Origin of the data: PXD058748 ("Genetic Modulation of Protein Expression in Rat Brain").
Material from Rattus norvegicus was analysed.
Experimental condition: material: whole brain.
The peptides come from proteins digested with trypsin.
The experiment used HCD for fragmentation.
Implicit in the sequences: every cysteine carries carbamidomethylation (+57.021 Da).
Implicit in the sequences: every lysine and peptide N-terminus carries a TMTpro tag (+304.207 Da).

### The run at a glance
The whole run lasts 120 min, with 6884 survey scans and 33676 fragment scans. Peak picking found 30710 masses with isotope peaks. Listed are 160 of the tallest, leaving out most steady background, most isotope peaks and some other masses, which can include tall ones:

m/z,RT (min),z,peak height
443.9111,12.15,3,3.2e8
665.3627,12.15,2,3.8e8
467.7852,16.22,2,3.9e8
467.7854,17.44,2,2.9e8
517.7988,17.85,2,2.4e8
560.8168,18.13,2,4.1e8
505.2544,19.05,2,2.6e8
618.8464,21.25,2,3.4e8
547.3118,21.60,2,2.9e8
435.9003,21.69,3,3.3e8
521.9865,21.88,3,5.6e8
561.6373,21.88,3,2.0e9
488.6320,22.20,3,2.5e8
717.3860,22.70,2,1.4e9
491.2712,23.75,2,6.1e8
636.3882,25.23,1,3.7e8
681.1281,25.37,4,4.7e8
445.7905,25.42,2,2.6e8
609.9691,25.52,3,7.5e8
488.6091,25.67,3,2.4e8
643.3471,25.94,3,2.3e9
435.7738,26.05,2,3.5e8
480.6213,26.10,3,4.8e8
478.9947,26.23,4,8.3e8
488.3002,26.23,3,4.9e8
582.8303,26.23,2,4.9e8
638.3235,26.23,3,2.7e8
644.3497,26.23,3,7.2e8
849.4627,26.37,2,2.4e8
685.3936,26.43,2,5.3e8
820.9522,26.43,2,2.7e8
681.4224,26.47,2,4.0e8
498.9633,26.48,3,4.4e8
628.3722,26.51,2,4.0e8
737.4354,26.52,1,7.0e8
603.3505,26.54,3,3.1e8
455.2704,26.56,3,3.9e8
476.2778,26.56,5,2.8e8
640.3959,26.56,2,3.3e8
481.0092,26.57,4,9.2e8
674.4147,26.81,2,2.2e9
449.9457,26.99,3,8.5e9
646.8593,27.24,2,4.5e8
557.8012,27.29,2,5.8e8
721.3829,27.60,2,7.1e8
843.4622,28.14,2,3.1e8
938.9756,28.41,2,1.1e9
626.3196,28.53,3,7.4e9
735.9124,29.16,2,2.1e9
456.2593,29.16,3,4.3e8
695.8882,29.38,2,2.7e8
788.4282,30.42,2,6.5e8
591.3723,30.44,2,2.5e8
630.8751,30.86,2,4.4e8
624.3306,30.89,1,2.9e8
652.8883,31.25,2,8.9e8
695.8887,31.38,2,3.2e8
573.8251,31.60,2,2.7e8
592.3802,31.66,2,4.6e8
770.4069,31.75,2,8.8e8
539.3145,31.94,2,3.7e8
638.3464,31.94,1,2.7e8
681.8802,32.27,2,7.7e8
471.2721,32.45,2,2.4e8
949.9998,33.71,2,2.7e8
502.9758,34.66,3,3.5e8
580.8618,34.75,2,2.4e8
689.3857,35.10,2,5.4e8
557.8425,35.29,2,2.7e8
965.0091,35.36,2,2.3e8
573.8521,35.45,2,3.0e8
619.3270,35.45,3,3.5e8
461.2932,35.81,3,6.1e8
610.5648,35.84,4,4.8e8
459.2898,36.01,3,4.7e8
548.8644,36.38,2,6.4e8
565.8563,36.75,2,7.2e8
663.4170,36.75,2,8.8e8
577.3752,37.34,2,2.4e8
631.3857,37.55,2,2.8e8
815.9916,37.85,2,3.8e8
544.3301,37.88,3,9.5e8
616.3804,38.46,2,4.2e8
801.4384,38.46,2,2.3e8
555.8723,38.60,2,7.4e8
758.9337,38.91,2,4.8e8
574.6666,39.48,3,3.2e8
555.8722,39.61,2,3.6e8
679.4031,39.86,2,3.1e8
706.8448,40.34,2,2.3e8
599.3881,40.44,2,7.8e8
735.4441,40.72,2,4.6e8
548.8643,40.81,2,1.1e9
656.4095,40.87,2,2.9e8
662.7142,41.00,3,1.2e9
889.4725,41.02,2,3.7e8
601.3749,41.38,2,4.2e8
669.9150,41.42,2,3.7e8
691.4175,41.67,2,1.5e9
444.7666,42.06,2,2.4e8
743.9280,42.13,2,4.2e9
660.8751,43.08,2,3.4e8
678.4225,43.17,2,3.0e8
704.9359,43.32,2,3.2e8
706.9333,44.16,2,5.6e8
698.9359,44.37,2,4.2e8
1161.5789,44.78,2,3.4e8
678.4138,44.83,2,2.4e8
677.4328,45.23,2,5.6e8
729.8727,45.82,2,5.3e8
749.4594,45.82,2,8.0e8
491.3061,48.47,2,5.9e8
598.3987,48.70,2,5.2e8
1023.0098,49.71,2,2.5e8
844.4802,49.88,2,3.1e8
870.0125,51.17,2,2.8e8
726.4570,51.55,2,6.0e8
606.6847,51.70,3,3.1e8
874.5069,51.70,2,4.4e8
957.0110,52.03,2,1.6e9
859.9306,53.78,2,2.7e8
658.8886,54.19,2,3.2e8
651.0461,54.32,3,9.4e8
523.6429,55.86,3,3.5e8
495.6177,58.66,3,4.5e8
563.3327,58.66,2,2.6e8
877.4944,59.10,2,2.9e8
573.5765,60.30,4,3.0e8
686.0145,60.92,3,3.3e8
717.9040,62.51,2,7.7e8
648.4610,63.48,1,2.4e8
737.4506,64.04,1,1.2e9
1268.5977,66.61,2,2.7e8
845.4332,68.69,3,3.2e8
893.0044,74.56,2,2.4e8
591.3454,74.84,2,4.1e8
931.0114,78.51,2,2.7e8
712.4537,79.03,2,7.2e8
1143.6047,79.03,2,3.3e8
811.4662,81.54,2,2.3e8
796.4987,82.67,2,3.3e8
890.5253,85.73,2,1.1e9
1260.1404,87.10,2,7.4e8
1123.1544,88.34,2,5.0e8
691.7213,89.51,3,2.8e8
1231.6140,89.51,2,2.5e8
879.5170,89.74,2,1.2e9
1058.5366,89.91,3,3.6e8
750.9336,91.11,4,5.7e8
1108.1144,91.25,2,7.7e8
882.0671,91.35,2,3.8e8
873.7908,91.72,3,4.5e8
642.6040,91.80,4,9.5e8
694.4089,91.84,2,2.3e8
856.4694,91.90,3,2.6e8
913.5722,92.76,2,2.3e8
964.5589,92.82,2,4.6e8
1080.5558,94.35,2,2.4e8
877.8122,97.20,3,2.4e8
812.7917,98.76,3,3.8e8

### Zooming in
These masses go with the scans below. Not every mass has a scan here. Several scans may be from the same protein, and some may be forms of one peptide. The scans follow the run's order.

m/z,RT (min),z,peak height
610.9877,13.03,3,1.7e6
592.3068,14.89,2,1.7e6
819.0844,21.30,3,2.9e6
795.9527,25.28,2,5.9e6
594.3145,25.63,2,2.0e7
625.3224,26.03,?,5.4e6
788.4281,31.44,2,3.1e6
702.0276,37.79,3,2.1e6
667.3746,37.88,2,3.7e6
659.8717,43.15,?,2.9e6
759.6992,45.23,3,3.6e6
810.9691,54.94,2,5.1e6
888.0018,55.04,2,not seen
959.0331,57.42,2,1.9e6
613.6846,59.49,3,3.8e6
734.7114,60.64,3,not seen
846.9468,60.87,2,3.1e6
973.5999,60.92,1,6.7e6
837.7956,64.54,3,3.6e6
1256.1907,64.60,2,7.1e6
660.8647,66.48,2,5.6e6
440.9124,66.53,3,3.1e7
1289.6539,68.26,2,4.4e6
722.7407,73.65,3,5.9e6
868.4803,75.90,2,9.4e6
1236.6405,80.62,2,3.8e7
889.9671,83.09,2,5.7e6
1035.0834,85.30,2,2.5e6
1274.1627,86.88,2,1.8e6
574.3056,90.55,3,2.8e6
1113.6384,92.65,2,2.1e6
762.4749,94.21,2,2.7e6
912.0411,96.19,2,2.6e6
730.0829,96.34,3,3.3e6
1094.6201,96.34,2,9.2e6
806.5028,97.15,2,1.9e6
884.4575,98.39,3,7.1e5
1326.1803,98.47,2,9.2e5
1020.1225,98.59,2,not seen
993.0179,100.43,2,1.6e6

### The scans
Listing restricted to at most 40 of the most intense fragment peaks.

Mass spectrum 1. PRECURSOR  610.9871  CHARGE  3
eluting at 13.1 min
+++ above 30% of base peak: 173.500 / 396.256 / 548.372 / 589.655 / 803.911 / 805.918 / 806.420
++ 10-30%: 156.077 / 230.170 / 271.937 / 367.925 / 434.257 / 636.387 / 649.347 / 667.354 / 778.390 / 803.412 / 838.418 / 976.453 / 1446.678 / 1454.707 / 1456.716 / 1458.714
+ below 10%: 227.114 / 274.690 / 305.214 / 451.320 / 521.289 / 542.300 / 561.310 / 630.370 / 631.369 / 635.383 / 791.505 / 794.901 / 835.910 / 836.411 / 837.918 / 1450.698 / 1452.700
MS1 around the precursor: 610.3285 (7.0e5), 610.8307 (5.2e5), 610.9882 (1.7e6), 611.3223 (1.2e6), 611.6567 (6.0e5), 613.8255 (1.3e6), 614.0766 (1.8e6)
Assigned peaks:
  451.320 y1
  548.372 y2
  274.690 y2(2+)
  791.505 y4
  396.256 y4(2+)
  434.257 b1
  521.289 b2
  649.347 b3
  778.390 b4
  976.453 b6-CH4SO
  589.655 precursor-CH4SO(3+)
  305.214 intact tag
Putative IDs:
  ESQEM[+15.9949]DSRPK | 99%

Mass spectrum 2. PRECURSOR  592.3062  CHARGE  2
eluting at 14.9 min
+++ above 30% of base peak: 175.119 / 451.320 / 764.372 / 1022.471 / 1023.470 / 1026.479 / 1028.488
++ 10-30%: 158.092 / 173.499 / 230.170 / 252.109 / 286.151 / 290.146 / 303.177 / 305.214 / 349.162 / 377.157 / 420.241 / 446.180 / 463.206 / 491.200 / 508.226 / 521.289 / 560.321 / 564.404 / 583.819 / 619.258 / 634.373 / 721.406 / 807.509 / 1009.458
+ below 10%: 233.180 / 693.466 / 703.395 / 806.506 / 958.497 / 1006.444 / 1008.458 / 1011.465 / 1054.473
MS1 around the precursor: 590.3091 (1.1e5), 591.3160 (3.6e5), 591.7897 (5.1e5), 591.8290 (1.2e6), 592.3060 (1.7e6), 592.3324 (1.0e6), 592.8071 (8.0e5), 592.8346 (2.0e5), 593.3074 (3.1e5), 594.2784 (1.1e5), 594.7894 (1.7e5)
Assigned peaks:
  175.119 y1
  303.177 y2
  463.206 y3
  764.372 y6
  420.241 b1
  521.289 b2
  634.373 b3
  721.406 b4
  158.092 y1-NH3
  286.151 y2-NH3
  446.180 y3-NH3
  703.395 b4-H2O
  305.214 intact tag
Putative IDs:
  DTLSCQR | 99%

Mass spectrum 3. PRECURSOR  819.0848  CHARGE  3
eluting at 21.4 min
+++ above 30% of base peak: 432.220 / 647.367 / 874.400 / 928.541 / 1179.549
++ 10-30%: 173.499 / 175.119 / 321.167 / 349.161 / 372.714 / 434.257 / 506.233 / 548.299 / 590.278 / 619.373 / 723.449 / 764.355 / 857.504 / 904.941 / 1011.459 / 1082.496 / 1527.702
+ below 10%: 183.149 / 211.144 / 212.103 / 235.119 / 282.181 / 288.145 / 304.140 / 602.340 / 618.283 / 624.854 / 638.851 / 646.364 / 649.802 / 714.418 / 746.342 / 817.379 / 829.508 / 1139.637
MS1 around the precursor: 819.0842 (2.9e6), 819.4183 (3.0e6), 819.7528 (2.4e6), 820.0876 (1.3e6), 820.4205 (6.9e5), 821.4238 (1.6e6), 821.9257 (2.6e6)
Assigned peaks:
  175.119 y1
  432.220 y3
  618.283 y5
  746.342 y6
  817.379 y7
  874.400 y8
  1011.459 y9
  506.233 y9(2+)
  1082.496 y10
  1179.549 y11
  590.278 y11(2+)
  1527.702 y14
  764.355 y14(2+)
  904.941 y17(2+)
  434.257 b1
  548.299 b3
  647.367 b4
  857.504 b6
  928.541 b7
  1139.637 b9
  638.851 b10(2+)
  649.802 y12-H2O(2+)
  619.373 a4
  829.508 a6
  183.149 int. PL-CO
  211.144 int. PL
  212.103 int. PN
  235.119 int. HP
  282.181 int. PLA
  349.161 int. PNH
Putative IDs:
  EGGVPLAPNHPAHGAQADQER | 99%

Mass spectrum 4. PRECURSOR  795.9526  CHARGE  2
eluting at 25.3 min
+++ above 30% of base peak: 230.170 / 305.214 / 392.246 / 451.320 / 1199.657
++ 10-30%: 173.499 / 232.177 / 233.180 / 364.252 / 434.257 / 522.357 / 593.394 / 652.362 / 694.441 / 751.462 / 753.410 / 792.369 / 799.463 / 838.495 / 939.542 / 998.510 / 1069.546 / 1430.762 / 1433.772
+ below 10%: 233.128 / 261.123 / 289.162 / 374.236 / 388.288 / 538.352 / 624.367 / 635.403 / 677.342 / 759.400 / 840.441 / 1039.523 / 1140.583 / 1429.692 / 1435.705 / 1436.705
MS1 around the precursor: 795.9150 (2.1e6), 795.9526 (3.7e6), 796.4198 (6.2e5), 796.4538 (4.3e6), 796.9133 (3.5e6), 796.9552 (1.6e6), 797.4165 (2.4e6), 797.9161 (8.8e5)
Assigned peaks:
  451.320 y1
  522.357 y2
  593.394 y3
  694.441 y4
  751.462 y5
  838.495 y6
  939.542 y7
  1199.657 y9
  392.246 b1
  652.362 b3
  753.410 b4
  840.441 b5
  998.510 b7
  1069.546 b8
  1140.583 b9
  364.252 a1
  624.367 a3
  233.128 int. PY-CO
  261.123 int. PY
  305.214 intact tag
Putative IDs:
  SPYTSGTAAK | 99%

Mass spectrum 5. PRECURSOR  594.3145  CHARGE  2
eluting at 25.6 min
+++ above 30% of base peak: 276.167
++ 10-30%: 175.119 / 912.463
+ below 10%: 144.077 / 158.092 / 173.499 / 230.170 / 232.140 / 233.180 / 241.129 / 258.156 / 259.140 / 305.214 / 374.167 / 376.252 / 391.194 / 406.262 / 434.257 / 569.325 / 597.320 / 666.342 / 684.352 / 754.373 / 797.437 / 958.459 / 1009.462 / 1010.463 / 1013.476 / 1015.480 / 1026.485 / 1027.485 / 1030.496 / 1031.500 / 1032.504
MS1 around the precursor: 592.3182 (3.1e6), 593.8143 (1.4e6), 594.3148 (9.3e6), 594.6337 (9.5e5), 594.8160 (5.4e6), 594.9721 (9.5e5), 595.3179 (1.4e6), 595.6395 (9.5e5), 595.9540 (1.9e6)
Assigned peaks:
  175.119 y1
  276.167 y2
  391.194 y3
  754.373 y6
  434.257 b1
  597.320 b2
  684.352 b3
  797.437 b4
  912.463 b5
  158.092 y1-NH3
  258.156 y2-H2O
  259.140 y2-NH3
  374.167 y3-NH3
  666.342 b3-H2O
  406.262 a1
  569.325 a2
  305.214 intact tag
Putative IDs:
  EYSLDTR | 99%

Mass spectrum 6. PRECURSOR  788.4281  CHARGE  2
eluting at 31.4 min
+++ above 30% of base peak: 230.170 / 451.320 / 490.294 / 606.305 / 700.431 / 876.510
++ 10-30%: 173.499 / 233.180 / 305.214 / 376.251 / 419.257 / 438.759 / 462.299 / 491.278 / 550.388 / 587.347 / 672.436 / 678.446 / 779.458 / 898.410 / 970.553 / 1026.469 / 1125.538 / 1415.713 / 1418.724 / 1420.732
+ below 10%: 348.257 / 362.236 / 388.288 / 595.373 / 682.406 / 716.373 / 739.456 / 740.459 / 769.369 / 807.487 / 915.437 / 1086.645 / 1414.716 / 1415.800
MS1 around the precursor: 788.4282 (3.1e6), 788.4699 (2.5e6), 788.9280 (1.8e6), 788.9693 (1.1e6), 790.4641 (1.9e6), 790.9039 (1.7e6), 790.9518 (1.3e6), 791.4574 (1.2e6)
Assigned peaks:
  451.320 y1
  550.388 y2
  678.446 y3
  807.487 y4
  970.553 y5
  376.251 b1
  491.278 b2
  606.305 b3
  769.369 b4
  898.410 b5
  1026.469 b6
  1125.538 b7
  348.257 a1
  305.214 intact tag
Putative IDs:
  ADDYEQVK | 99%

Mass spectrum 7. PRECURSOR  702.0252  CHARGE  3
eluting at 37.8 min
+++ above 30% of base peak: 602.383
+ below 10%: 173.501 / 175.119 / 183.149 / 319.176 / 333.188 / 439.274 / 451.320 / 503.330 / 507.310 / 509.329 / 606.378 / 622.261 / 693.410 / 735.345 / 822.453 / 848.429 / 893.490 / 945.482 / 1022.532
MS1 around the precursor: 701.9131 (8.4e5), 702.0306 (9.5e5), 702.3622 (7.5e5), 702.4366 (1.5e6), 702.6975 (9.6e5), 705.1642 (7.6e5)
Assigned peaks:
  175.119 y1
  333.188 y3
  622.261 y5
  735.345 y6
  848.429 y7
  945.482 y8
  507.310 b2
  606.378 b3
  693.410 b4
  822.453 b5
  893.490 b6
  1022.532 b7
Putative IDs:
  TTVSEAEHPLLCEGTR | 99%

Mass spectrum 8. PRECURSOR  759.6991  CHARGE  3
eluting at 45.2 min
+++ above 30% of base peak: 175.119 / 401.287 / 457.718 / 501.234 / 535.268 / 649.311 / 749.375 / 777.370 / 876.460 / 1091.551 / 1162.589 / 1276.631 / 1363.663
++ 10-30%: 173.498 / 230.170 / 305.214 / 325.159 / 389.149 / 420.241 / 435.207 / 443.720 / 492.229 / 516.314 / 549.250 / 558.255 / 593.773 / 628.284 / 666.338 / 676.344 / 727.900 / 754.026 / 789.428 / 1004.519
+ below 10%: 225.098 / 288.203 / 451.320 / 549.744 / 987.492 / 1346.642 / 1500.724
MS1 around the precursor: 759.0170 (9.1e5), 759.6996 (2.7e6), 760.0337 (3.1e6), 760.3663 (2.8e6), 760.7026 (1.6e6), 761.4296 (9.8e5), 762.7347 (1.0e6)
Assigned peaks:
  175.119 y1
  288.203 y2
  401.287 y3
  516.314 y4
  676.344 y5
  789.428 y6
  876.460 y7
  1004.519 y8
  1091.551 y9
  1162.589 y10
  1276.631 y11
  1363.663 y12
  1500.724 y13
  420.241 b1
  535.268 b2
  649.311 b3
  777.370 b4
  457.718 b5(2+)
  501.234 b6(2+)
  558.255 b7(2+)
  593.773 b8(2+)
  987.492 y8-NH3
  1346.642 y12-NH3
  492.229 b6-H2O(2+)
  549.250 b7-H2O(2+)
  549.744 b7-NH3(2+)
  628.284 b9-H2O(2+)
  749.375 a4
  754.026 precursor-NH3(3+)
  225.098 int. HS
  389.149 int. LCD
  305.214 intact tag
Putative IDs:
  DDNQHSNASQSLCDIIR | 99%

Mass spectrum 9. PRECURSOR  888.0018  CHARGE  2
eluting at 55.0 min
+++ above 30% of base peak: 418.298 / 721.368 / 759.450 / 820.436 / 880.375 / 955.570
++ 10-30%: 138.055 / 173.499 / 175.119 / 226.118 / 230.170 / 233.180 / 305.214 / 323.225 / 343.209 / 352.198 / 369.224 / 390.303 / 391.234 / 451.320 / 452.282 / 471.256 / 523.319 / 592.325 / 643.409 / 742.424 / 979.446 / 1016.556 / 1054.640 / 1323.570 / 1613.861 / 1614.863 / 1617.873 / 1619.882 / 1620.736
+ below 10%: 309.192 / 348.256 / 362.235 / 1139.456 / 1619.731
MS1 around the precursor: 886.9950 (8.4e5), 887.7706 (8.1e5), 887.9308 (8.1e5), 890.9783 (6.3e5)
Assigned peaks:
  175.119 y1
  369.224 y3
  759.450 y7
  955.570 y9
  1054.640 y10
  362.235 b1
  592.325 b3
  721.368 b4
  820.436 b5
  1016.556 b7
  352.198 y3-NH3
  742.424 y7-NH3
  391.234 int. PVPP
  305.214 intact tag
Putative IDs:
  GTEEVPVPPPVPPR | 99%

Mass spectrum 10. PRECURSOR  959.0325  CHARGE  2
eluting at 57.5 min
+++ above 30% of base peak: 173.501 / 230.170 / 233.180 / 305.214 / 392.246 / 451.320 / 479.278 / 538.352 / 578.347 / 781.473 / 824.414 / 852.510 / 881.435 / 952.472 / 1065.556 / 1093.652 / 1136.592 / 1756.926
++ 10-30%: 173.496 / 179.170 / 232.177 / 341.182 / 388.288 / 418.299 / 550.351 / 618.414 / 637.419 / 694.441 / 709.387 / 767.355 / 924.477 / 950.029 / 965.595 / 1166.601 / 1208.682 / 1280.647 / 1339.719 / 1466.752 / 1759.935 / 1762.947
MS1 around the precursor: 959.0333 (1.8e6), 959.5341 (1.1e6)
Assigned peaks:
  451.320 y1
  538.352 y2
  637.419 y3
  694.441 y4
  781.473 y5
  852.510 y6
  965.595 y7
  1093.652 y9
  1208.682 y10
  1339.719 y11
  392.246 b1
  479.278 b2
  578.347 b3
  709.387 b4
  824.414 b5
  881.435 b6
  952.472 b7
  1065.556 b8
  1136.592 b9
  1280.647 b11
  1466.752 b13
  550.351 a3
  924.477 a7
  950.029 precursor-H2O(2+)
  305.214 intact tag
Putative IDs:
  SSVMDGAIASGVSK | 99%

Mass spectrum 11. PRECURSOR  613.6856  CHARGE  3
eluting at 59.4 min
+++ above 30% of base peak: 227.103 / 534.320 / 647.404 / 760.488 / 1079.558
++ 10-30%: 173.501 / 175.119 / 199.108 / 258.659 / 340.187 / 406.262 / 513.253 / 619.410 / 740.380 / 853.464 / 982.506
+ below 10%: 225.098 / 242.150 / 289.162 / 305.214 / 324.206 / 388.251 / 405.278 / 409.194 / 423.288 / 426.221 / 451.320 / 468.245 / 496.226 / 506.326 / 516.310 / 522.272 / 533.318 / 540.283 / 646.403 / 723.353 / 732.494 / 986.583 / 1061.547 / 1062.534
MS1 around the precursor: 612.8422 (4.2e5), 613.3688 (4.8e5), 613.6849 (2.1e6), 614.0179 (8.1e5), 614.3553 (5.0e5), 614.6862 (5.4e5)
Assigned peaks:
  175.119 y1
  289.162 y2
  426.221 y3
  513.253 y4
  740.380 y6
  853.464 y7
  982.506 y8
  1079.558 y9
  540.283 y9(2+)
  406.262 b1
  534.320 b2
  647.404 b3
  760.488 b4
  986.583 b6
  409.194 y3-NH3
  496.226 y4-NH3
  723.353 y6-NH3
  1061.547 y9-H2O
  1062.534 y9-NH3
  516.310 b2-H2O
  506.326 a2
  619.410 a3
  732.494 a4
  199.108 int. PE-CO
  225.098 int. SH
  227.103 int. PE
  242.150 int. QL
  340.187 int. LPE
  468.245 int. PELQ
  305.214 intact tag
Putative IDs:
  TQLLPELQVSHNR | 99%

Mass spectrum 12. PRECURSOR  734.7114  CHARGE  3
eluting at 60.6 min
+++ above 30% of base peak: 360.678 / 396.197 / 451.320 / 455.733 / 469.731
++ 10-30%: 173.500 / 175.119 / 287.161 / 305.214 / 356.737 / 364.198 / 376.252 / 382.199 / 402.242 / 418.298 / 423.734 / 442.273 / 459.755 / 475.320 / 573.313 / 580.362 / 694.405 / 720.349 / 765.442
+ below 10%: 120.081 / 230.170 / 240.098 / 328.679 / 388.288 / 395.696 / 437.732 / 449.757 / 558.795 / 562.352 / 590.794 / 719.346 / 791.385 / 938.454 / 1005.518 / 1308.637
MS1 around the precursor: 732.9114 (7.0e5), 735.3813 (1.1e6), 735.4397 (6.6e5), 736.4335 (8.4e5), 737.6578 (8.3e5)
Assigned peaks:
  451.320 y1
  580.362 y2
  694.405 y3
  765.442 y4
  442.273 b1
  573.313 b2
  287.161 b2(2+)
  720.349 b3
  360.678 b3(2+)
  791.385 b4
  396.197 b4(2+)
  938.454 b5
  469.731 b5(2+)
  590.794 b7(2+)
  1308.637 b8
  719.346 b9(2+)
  562.352 y2-H2O
  1005.518 y6-NH3
  120.081 Imm-F
  305.214 intact tag
Putative IDs:
  HMM[+15.9949]AFIEQEANEK | 99%

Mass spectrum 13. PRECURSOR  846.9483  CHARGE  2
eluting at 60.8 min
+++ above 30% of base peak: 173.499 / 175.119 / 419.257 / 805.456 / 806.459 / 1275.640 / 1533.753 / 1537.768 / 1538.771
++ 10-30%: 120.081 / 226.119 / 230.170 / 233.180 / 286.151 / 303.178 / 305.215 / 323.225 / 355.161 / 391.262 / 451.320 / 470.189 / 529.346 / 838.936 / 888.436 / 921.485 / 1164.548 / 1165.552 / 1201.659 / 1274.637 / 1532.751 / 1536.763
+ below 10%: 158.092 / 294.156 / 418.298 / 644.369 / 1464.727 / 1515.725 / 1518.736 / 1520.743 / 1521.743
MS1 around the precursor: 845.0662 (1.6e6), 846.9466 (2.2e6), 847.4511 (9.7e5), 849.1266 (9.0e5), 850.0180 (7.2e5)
Assigned peaks:
  175.119 y1
  303.178 y2
  529.346 y4
  805.456 y6
  1274.637 y10
  419.257 b1
  644.369 b3
  888.436 b5
  1164.548 b7
  158.092 y1-NH3
  286.151 y2-NH3
  391.262 a1
  355.161 int. PQE
  470.189 int. PQED
  120.081 Imm-F
  305.215 intact tag
  1165.552 b7 iso1
Putative IDs:
  NPQEDFELIQR | 99%

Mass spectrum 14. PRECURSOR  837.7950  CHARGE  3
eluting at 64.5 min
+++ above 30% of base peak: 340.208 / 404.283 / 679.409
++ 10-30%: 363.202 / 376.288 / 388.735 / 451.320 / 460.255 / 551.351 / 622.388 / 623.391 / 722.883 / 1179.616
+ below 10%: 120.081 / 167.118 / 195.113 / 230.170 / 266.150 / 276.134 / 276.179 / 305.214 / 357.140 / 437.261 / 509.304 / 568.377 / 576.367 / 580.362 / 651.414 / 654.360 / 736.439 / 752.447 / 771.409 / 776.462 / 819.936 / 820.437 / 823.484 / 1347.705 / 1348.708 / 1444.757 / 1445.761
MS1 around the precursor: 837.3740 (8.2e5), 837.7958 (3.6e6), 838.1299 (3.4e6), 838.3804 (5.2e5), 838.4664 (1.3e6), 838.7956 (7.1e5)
Assigned peaks:
  451.320 y1
  580.362 y2
  752.447 y4
  823.484 y5
  1179.616 y9
  1347.705 y11
  1444.757 y12
  722.883 y12(2+)
  771.409 y13(2+)
  819.936 y14(2+)
  404.283 b1
  551.351 b2
  679.409 b3
  776.462 b4
  376.288 a1
  651.414 a3
  167.118 int. PP-CO
  195.113 int. PP
  266.150 int. PPA
  276.134 int. FQ
  357.140 int. PSGD
  363.202 int. PPPA
  460.255 int. PPPPA
  120.081 Imm-F
  305.214 intact tag
  820.437 y14(2+) iso1
  1348.708 y11 iso1
  1445.761 y12 iso1
Putative IDs:
  VFQPPPPPPAPSGDAATEK | 99%

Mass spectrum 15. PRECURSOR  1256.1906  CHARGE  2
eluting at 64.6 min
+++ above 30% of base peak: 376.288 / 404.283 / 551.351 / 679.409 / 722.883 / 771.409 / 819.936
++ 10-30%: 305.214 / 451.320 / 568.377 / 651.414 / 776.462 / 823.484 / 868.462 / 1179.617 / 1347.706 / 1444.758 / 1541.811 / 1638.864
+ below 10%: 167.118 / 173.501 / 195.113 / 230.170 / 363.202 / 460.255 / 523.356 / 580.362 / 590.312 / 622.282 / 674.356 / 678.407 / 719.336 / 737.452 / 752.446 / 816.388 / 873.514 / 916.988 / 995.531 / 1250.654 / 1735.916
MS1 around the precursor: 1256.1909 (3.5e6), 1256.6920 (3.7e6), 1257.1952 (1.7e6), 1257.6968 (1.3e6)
Same neutral mass as scan 14, at another charge and at about the same time. Shared peaks include scan 14's y4, y5, y9, y11, y12, y12(2+), y13(2+) and y14(2+).
Assigned peaks:
  451.320 y1
  580.362 y2
  752.446 y4
  823.484 y5
  995.531 y7
  1179.617 y9
  590.312 y9(2+)
  1250.654 y10
  1347.706 y11
  674.356 y11(2+)
  1444.758 y12
  722.883 y12(2+)
  1541.811 y13
  771.409 y13(2+)
  1638.864 y14
  819.936 y14(2+)
  1735.916 y15
  868.462 y15(2+)
  916.988 y16(2+)
  404.283 b1
  551.351 b2
  679.409 b3
  776.462 b4
  873.514 b5
  376.288 a1
  523.356 a2
  651.414 a3
  167.118 int. PP-CO
  195.113 int. PP
  363.202 int. PPPA
  460.255 int. PPPPA
  305.214 intact tag
Putative IDs:
  VFQPPPPPPAPSGDAATEK | 99%

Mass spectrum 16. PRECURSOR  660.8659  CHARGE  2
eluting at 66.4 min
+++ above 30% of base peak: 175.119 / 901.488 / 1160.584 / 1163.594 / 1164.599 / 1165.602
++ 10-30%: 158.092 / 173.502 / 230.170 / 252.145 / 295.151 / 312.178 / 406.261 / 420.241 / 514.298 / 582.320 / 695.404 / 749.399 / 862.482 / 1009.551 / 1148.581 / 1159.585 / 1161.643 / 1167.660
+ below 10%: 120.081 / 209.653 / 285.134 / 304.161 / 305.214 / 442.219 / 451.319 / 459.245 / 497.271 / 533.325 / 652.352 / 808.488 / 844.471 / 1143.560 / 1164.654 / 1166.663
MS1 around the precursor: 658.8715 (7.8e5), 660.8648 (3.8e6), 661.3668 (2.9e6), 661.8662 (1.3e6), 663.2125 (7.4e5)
Assigned peaks:
  175.119 y1
  312.178 y2
  459.245 y3
  901.488 y7
  420.241 b1
  533.325 b2
  749.399 b4
  862.482 b5
  1009.551 b6
  158.092 y1-NH3
  295.151 y2-NH3
  442.219 y3-NH3
  844.471 b5-H2O
  652.352 precursor-NH3(2+)
  285.134 int. FH
  120.081 Imm-F
  305.214 intact tag
Putative IDs:
  DLESLFHR | 99%

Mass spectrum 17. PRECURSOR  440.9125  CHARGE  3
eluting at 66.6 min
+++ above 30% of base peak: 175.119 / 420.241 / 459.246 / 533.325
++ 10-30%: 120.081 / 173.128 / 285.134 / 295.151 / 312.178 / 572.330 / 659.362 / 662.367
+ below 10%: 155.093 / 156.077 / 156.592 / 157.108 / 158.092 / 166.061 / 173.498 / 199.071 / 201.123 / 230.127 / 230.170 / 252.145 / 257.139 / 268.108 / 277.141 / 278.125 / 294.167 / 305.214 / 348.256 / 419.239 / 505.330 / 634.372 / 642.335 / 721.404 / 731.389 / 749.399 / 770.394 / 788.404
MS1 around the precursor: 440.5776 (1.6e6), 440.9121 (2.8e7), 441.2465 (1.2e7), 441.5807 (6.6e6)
The same neutral mass as scan 16, in a different charge state and at about the same time. The peaks in common include scan 16's b1, b2, b4, y1, y2 and y3.
Assigned peaks:
  175.119 y1
  312.178 y2
  156.592 y2(2+)
  459.246 y3
  230.127 y3(2+)
  572.330 y4
  659.362 y5
  788.404 y6
  420.241 b1
  533.325 b2
  662.367 b3
  749.399 b4
  157.108 y1-H2O
  158.092 y1-NH3
  294.167 y2-H2O
  295.151 y2-NH3
  642.335 y5-NH3
  770.394 y6-H2O
  731.389 b4-H2O
  505.330 a2
  634.372 a3
  721.404 a4
  173.128 int. SL-CO
  201.123 int. SL
  257.139 int. FH-CO
  285.134 int. FH
  120.081 Imm-F
  305.214 intact tag
Putative IDs:
  DLESLFHR | 99%

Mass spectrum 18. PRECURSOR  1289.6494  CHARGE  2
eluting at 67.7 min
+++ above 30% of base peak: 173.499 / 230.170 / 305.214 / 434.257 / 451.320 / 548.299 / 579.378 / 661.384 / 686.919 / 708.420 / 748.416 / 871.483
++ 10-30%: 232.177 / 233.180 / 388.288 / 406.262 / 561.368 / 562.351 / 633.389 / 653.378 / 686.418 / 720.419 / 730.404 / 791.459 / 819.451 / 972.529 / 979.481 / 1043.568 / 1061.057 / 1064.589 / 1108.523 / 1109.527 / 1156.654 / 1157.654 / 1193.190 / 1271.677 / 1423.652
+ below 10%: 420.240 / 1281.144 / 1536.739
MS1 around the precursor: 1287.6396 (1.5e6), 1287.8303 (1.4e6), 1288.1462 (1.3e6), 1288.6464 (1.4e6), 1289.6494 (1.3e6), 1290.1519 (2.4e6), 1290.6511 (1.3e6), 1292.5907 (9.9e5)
Assigned peaks:
  451.320 y1
  579.378 y2
  708.420 y3
  871.483 y4
  972.529 y5
  1043.568 y6
  1156.654 y7
  1271.677 y8
  434.257 b1
  548.299 b2
  661.384 b3
  748.416 b4
  819.451 b5
  979.481 b6
  1108.523 b7
  561.368 y2-H2O
  562.351 y2-NH3
  730.404 b4-H2O
  406.262 a1
  633.389 a3
  720.419 a4
  791.459 a5
  1281.144 precursor-NH3(2+)
  305.214 intact tag
  1109.527 b7 iso1
  1157.654 y7 iso1
Putative IDs:
  ENLSACEAQDLATYEQK | 99%

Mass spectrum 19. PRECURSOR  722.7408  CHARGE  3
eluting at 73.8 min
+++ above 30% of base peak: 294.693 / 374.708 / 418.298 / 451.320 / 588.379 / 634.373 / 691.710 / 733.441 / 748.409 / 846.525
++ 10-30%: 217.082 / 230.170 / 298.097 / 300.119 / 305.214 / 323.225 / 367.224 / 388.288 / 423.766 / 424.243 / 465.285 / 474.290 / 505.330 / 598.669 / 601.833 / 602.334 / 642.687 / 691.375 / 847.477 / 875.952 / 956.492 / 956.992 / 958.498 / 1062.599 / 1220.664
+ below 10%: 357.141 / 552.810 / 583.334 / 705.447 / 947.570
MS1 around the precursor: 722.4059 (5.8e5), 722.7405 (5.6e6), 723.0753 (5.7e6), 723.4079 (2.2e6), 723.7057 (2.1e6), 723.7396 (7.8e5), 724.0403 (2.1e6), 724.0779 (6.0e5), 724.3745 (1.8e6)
Assigned peaks:
  451.320 y1
  588.379 y2
  294.693 y2(2+)
  748.409 y3
  374.708 y3(2+)
  847.477 y4
  424.243 y4(2+)
  552.810 y7(2+)
  418.298 b1
  505.330 b2
  634.373 b3
  733.441 b4
  846.525 b5
  947.570 b6
  1062.599 b7
  1220.664 b9
  705.447 a4
  217.082 int. SE
  298.097 int. CH
  305.214 intact tag
Putative IDs:
  LSEVITDTGVVCHK | 99%

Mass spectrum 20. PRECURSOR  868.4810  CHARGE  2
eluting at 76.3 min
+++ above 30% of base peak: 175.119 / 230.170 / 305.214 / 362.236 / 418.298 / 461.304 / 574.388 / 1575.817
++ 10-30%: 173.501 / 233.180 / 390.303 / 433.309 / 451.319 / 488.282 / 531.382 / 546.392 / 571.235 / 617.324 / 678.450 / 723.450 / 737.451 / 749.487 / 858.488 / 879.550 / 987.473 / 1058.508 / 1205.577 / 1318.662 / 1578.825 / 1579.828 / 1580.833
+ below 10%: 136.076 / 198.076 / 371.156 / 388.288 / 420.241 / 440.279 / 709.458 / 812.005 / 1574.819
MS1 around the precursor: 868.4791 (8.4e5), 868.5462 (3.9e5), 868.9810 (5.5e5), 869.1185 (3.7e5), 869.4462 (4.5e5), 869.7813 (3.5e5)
Assigned peaks:
  175.119 y1
  488.282 y4
  617.324 y5
  987.473 y9
  1058.508 y10
  1205.577 y11
  1318.662 y12
  418.298 b1
  531.382 b2
  678.450 b3
  749.487 b4
  390.303 a1
  371.156 int. PGSE
  571.235 int. PGSEEA
  305.214 intact tag
Putative IDs:
  ILFAPGSEEAIER | 99%

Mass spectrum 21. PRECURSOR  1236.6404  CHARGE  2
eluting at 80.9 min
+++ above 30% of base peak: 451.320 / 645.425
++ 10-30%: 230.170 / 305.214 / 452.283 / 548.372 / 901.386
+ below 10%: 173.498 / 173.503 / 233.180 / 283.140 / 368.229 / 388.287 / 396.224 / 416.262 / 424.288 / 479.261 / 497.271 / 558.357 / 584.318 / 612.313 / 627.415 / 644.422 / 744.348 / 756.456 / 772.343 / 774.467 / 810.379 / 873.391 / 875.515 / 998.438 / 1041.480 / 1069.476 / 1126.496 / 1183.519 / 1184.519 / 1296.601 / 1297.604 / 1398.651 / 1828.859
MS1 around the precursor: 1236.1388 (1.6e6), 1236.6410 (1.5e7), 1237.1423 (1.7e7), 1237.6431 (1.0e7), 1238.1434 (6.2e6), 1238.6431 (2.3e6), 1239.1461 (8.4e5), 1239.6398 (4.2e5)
Assigned peaks:
  451.320 y1
  548.372 y2
  645.425 y3
  774.467 y4
  875.515 y5
  452.283 b1
  612.313 b2
  772.343 b3
  901.386 b4
  998.438 b5
  1069.476 b6
  1126.496 b7
  1183.519 b8
  1296.601 b9
  627.415 y3-H2O
  756.456 y4-H2O
  424.288 a1
  584.318 a2
  744.348 a3
  873.391 a4
  1041.480 a6
  283.140 int. PAGG
  396.224 int. PAGGL
  497.271 int. PAGGLT
  305.214 intact tag
  1184.519 b8 iso1
Putative IDs:
  FCCEPAGGLTSLTEPPK | 99%

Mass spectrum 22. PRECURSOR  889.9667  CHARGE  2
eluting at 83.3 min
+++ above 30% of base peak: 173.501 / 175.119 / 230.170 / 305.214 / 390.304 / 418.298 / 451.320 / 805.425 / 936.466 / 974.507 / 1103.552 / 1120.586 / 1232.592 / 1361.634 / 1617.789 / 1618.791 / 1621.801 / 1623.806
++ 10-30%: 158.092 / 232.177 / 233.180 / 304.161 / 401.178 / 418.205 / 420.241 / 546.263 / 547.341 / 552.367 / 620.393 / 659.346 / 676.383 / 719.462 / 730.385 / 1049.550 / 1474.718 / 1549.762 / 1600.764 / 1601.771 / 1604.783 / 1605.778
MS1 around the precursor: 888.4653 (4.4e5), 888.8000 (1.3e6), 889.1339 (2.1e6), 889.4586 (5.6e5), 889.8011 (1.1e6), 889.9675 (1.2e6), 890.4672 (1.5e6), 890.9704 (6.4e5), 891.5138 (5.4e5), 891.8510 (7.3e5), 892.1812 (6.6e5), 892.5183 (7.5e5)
Assigned peaks:
  175.119 y1
  304.161 y2
  418.205 y3
  546.263 y4
  659.346 y5
  730.385 y6
  974.507 y8
  1103.552 y9
  1232.592 y10
  1361.634 y11
  418.298 b1
  547.341 b2
  676.383 b3
  805.425 b4
  936.466 b5
  1049.550 b6
  1120.586 b7
  158.092 y1-NH3
  401.178 y3-NH3
  390.304 a1
  305.214 intact tag
Putative IDs:
  IEEEMLALQNER | 99%

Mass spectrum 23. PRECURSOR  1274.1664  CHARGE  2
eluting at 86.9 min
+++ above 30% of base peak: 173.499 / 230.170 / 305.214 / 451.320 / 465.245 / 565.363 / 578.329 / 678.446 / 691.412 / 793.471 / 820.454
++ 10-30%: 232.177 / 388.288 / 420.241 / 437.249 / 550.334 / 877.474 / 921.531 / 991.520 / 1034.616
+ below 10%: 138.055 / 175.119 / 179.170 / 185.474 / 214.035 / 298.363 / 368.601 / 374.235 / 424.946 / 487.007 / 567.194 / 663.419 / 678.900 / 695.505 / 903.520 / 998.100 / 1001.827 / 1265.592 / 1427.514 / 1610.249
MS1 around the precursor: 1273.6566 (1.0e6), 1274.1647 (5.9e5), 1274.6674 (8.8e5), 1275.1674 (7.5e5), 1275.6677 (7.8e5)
Assigned peaks:
  451.320 y1
  565.363 y2
  678.446 y3
  793.471 y4
  921.531 y5
  1034.616 y6
  465.245 b1
  578.329 b2
  691.412 b3
  820.454 b4
  877.474 b5
  991.520 b6
  1265.592 b8
  903.520 y5-H2O
  437.249 a1
  550.334 a2
  663.419 a3
  305.214 intact tag
Putative IDs:
  CILEGNNCTFIQDINK | 99%

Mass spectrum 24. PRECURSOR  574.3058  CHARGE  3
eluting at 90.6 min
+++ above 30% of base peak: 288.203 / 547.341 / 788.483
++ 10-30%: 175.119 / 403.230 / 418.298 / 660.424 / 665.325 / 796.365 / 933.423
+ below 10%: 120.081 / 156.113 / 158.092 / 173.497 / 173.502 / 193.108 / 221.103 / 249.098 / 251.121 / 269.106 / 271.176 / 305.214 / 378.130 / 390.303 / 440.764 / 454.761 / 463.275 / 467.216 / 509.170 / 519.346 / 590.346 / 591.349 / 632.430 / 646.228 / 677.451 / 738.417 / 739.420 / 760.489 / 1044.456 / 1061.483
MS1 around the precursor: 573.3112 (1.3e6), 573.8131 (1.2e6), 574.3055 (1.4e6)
Assigned peaks:
  175.119 y1
  288.203 y2
  403.230 y3
  665.325 y5
  796.365 y6
  933.423 y7
  467.216 y7(2+)
  1061.483 y8
  418.298 b1
  547.341 b2
  660.424 b3
  788.483 b4
  463.275 b5(2+)
  158.092 y1-NH3
  271.176 y2-NH3
  251.121 y4-NH3(2+)
  1044.456 y8-NH3
  454.761 b5-NH3(2+)
  390.303 a1
  519.346 a2
  632.430 a3
  760.489 a4
  269.106 int. HM
  378.130 int. FDD
  509.170 int. MFDD
  120.081 Imm-F
  305.214 intact tag
Putative IDs:
  LEIQHMFDDLR | 99%

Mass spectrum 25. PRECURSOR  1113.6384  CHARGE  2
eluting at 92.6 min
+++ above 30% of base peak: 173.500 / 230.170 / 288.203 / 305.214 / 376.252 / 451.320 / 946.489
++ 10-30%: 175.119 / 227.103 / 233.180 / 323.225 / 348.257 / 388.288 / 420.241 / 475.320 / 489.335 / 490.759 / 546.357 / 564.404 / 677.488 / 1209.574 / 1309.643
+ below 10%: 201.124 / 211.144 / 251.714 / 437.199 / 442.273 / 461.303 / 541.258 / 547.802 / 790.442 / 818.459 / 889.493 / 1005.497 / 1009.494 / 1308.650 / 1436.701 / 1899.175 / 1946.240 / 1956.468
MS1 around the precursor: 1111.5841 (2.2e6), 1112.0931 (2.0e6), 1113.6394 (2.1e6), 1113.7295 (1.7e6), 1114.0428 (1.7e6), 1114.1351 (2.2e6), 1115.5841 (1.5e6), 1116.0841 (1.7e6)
Assigned peaks:
  451.320 y1
  564.404 y2
  677.488 y3
  376.252 b1
  475.320 b2
  546.357 b3
  1009.494 b7
  1209.574 b9
  1308.650 b10
  1436.701 b11
  348.257 a1
  305.214 intact tag
Putative IDs:
  AVASCSEEAVQILLK | 99%

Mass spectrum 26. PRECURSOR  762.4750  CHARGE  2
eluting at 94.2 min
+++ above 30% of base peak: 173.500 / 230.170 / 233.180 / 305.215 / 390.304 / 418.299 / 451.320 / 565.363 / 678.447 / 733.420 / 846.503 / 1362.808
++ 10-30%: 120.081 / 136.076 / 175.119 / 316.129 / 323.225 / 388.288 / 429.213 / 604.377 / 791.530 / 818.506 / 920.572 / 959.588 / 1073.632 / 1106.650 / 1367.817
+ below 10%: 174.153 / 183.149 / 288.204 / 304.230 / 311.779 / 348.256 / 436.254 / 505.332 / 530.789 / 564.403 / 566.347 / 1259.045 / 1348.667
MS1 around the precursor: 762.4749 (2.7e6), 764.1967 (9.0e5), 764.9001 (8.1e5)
Assigned peaks:
  451.320 y1
  565.363 y2
  678.447 y3
  791.530 y4
  920.572 y5
  1106.650 y6
  418.299 b1
  604.377 b2
  733.420 b3
  846.503 b4
  959.588 b5
  1073.632 b6
  390.304 a1
  818.506 a4
  316.129 int. WE
  429.213 int. WEI
  305.215 intact tag
Putative IDs:
  LWEILNK | 60%
  WLEILNK | 15%
  something unlisted | 25%
The peaks leave doubt about the order of one residue pair.

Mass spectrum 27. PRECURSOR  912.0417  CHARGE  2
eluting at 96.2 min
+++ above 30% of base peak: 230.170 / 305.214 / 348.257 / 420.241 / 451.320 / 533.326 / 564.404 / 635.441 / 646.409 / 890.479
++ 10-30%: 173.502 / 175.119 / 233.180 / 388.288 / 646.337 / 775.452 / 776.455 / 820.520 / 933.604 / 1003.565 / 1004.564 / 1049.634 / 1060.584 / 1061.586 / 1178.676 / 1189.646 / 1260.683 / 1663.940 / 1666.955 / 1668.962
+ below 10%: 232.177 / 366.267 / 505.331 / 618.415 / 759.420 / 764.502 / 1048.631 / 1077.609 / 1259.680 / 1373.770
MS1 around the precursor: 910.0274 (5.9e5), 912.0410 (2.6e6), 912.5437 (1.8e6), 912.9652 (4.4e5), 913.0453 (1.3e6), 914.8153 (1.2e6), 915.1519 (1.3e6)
Assigned peaks:
  451.320 y1
  564.404 y2
  635.441 y3
  820.520 y5
  933.604 y6
  1048.631 y7
  420.241 b1
  533.326 b2
  646.409 b3
  775.452 b4
  890.479 b5
  1003.565 b6
  1060.584 b7
  1259.680 b9
  505.331 a2
  618.415 a3
  305.214 intact tag
  776.455 b4 iso1
  1061.586 b7 iso1
Putative IDs:
  DLLEDLGQALK | 99%

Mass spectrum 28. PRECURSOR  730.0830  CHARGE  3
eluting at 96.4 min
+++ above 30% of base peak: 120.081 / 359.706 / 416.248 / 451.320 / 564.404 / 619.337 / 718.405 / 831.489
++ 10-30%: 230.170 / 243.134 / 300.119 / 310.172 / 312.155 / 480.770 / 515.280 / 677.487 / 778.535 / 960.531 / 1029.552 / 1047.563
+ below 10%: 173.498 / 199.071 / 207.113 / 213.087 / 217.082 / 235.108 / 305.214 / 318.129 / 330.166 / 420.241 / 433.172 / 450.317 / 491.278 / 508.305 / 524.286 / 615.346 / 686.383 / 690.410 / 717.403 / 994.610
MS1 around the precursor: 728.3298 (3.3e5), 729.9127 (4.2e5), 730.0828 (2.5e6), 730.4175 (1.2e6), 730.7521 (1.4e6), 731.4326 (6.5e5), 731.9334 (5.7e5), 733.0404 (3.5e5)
Assigned peaks:
  451.320 y1
  564.404 y2
  677.487 y3
  778.535 y4
  994.610 y6
  420.241 b1
  491.278 b2
  619.337 b3
  718.405 b4
  831.489 b5
  960.531 b6
  1047.563 b7
  1029.552 b7-H2O
  690.410 a4
  199.071 int. ES-H2O
  207.113 int. SF-CO
  217.082 int. ES
  235.108 int. SF
  243.134 int. LE
  300.119 int. SET-H2O
  312.155 int. LES-H2O
  318.129 int. SET
  330.166 int. LES
  120.081 Imm-F
  305.214 intact tag
Putative IDs:
  DAQVLESFSETLLK | 99%

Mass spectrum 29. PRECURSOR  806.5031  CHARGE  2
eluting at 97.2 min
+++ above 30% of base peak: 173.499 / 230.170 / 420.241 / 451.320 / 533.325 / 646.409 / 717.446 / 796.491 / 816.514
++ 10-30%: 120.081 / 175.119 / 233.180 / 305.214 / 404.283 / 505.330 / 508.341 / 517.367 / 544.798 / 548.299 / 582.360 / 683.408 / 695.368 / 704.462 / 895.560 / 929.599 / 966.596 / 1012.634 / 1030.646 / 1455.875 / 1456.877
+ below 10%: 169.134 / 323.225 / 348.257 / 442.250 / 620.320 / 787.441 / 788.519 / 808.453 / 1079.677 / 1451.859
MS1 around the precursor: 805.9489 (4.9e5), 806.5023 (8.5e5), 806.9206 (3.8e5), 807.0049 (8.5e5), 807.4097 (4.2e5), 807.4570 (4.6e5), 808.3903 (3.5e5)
Assigned peaks:
  451.320 y1
  582.360 y2
  683.408 y3
  796.491 y4
  895.560 y5
  966.596 y6
  1079.677 y7
  420.241 b1
  533.325 b2
  646.409 b3
  717.446 b4
  816.514 b5
  929.599 b6
  1030.646 b7
  1012.634 b7-H2O
  505.330 a2
  788.519 a5
  305.214 intact tag
Putative IDs:
  DILAVLTMK | 99%

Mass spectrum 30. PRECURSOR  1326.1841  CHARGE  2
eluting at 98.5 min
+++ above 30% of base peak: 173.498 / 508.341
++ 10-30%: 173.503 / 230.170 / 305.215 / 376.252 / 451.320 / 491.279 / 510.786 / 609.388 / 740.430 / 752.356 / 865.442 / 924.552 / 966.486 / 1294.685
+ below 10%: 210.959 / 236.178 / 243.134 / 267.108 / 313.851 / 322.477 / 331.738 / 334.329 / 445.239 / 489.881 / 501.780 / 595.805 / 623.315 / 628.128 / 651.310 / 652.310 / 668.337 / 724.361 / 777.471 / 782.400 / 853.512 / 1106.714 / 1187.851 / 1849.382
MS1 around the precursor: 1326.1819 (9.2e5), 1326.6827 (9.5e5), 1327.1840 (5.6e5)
Assigned peaks:
  451.320 y1
  508.341 y2
  609.388 y3
  740.430 y4
  853.512 y5
  924.552 y6
  376.252 b1
  491.279 b2
  651.310 b3
  752.356 b4
  865.442 b5
  966.486 b6
  623.315 a3
  724.361 a4
  305.215 intact tag
Putative IDs:
  ADCTITM[+15.9949]ADSDLLALMTGK | 99%

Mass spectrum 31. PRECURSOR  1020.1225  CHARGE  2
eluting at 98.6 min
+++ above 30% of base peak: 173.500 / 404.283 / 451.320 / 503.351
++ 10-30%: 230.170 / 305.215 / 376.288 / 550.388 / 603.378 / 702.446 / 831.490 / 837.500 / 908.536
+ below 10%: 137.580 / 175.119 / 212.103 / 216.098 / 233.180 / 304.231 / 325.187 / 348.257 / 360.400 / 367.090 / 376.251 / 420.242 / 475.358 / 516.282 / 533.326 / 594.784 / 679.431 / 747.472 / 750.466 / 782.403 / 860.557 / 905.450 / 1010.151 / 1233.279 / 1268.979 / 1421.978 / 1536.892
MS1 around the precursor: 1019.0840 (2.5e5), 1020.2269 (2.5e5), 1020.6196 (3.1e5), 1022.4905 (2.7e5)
Assigned peaks:
  451.320 y1
  550.388 y2
  679.431 y3
  750.466 y4
  837.500 y5
  908.536 y6
  1536.892 y12
  404.283 b1
  503.351 b2
  747.472 b4
  860.557 b5
  376.288 a1
  475.358 a2
  516.282 int. PFISA
  305.215 intact tag
Putative IDs:
  VVPFISAIASAEVK | 99%

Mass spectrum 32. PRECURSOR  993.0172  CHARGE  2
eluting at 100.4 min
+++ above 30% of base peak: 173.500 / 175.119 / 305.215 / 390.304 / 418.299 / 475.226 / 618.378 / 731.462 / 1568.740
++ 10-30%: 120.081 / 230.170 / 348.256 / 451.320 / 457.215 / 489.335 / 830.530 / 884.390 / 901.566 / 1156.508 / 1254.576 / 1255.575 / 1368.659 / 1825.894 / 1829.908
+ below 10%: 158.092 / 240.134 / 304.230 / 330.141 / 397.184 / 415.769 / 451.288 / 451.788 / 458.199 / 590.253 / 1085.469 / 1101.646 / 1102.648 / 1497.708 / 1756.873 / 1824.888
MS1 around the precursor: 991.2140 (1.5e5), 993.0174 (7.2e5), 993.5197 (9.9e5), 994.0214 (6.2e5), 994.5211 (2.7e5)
Assigned peaks:
  175.119 y1
  475.226 y4
  590.253 y5
  884.390 y7
  1254.576 y11
  418.299 b1
  489.335 b2
  618.378 b3
  731.462 b4
  830.530 b5
  901.566 b6
  1101.646 b8
  158.092 y1-NH3
  330.141 y3-NH3
  457.215 y4-H2O
  458.199 y4-NH3
  390.304 a1
  120.081 Imm-F
  305.215 intact tag
  1102.648 b8 iso1
  1255.575 y11 iso1
Putative IDs:
  IAELVAAEFFDQGDR | 99%

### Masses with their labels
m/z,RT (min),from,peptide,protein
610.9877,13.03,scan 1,ESQEM[+15.9949]DSRPK,Necap1
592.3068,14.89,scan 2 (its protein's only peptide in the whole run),DTLSCQR,Xpo5 (rests on one peptide)
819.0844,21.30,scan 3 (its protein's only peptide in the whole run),EGGVPLAPNHPAHGAQADQER,Atg13 (rests on one peptide)
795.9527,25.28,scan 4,SPYTSGTAAK,Afdn
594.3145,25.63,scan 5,EYSLDTR,Skic8
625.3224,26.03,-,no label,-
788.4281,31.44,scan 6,ADDYEQVK,Atp6v0d1
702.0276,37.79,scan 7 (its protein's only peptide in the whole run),TTVSEAEHPLLCEGTR,Zswim8 (rests on one peptide)
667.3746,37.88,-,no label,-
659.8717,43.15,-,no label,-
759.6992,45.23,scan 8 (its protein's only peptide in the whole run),DDNQHSNASQSLCDIIR,Ppp6r1 (rests on one peptide)
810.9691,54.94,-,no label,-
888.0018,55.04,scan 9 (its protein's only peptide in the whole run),GTEEVPVPPPVPPR,Sos1 (rests on one peptide)
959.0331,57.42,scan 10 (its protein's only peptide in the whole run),SSVMDGAIASGVSK,Wdr20 (rests on one peptide)
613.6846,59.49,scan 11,TQLLPELQVSHNR,Ipo11
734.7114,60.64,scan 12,HMM[+15.9949]AFIEQEANEK,Atp6v1e1
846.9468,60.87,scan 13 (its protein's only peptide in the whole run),NPQEDFELIQR,Map4k3 (rests on one peptide)
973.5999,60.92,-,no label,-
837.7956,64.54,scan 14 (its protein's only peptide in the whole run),VFQPPPPPPAPSGDAATEK,Ppp1r9b (rests on one peptide)
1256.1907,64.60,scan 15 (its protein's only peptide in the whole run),VFQPPPPPPAPSGDAATEK,Ppp1r9b (rests on one peptide)
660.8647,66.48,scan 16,DLESLFHR,Lmnb2
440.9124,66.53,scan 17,DLESLFHR,Lmnb2
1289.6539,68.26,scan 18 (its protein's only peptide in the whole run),ENLSACEAQDLATYEQK,Mrps27 (rests on one peptide)
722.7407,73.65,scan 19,LSEVITDTGVVCHK,Rasa3
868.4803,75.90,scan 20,ILFAPGSEEAIER,Kif1a
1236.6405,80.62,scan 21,FCCEPAGGLTSLTEPPK,Ndufv2
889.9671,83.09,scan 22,IEEEMLALQNER,Taok1
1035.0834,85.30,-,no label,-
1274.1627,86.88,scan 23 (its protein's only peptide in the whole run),CILEGNNCTFIQDINK,Mtpap (rests on one peptide)
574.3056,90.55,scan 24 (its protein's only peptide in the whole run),LEIQHMFDDLR,Map3k10 (rests on one peptide)
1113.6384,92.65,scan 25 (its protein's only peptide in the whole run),AVASCSEEAVQILLK,Ankrd28 (rests on one peptide)
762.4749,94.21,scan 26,LWEILNK (uncertain),-
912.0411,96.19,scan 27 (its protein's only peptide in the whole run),DLLEDLGQALK,Cth (rests on one peptide)
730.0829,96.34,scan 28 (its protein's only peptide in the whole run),DAQVLESFSETLLK,Tbcd (rests on one peptide)
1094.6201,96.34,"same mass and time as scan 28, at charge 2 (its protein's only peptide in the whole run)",DAQVLESFSETLLK,Tbcd (rests on one peptide)
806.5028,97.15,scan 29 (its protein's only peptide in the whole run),DILAVLTMK,Hspa14 (rests on one peptide)
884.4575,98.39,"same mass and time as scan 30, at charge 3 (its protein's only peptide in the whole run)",ADCTITM[+15.9949]ADSDLLALMTGK,Scp2 (rests on one peptide)
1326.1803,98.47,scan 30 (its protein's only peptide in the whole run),ADCTITM[+15.9949]ADSDLLALMTGK,Scp2 (rests on one peptide)
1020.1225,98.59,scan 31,VVPFISAIASAEVK,Rasa3
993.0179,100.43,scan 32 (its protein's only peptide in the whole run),IAELVAAEFFDQGDR,Pde5a (rests on one peptide)

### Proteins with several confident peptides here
- Scans 19 and 31: 2 peptides of Ras GTPase-activating protein 3 (Rasa3, Q9QYJ2). These scans cover residues 133-146 and 348-361 of its 834 residues.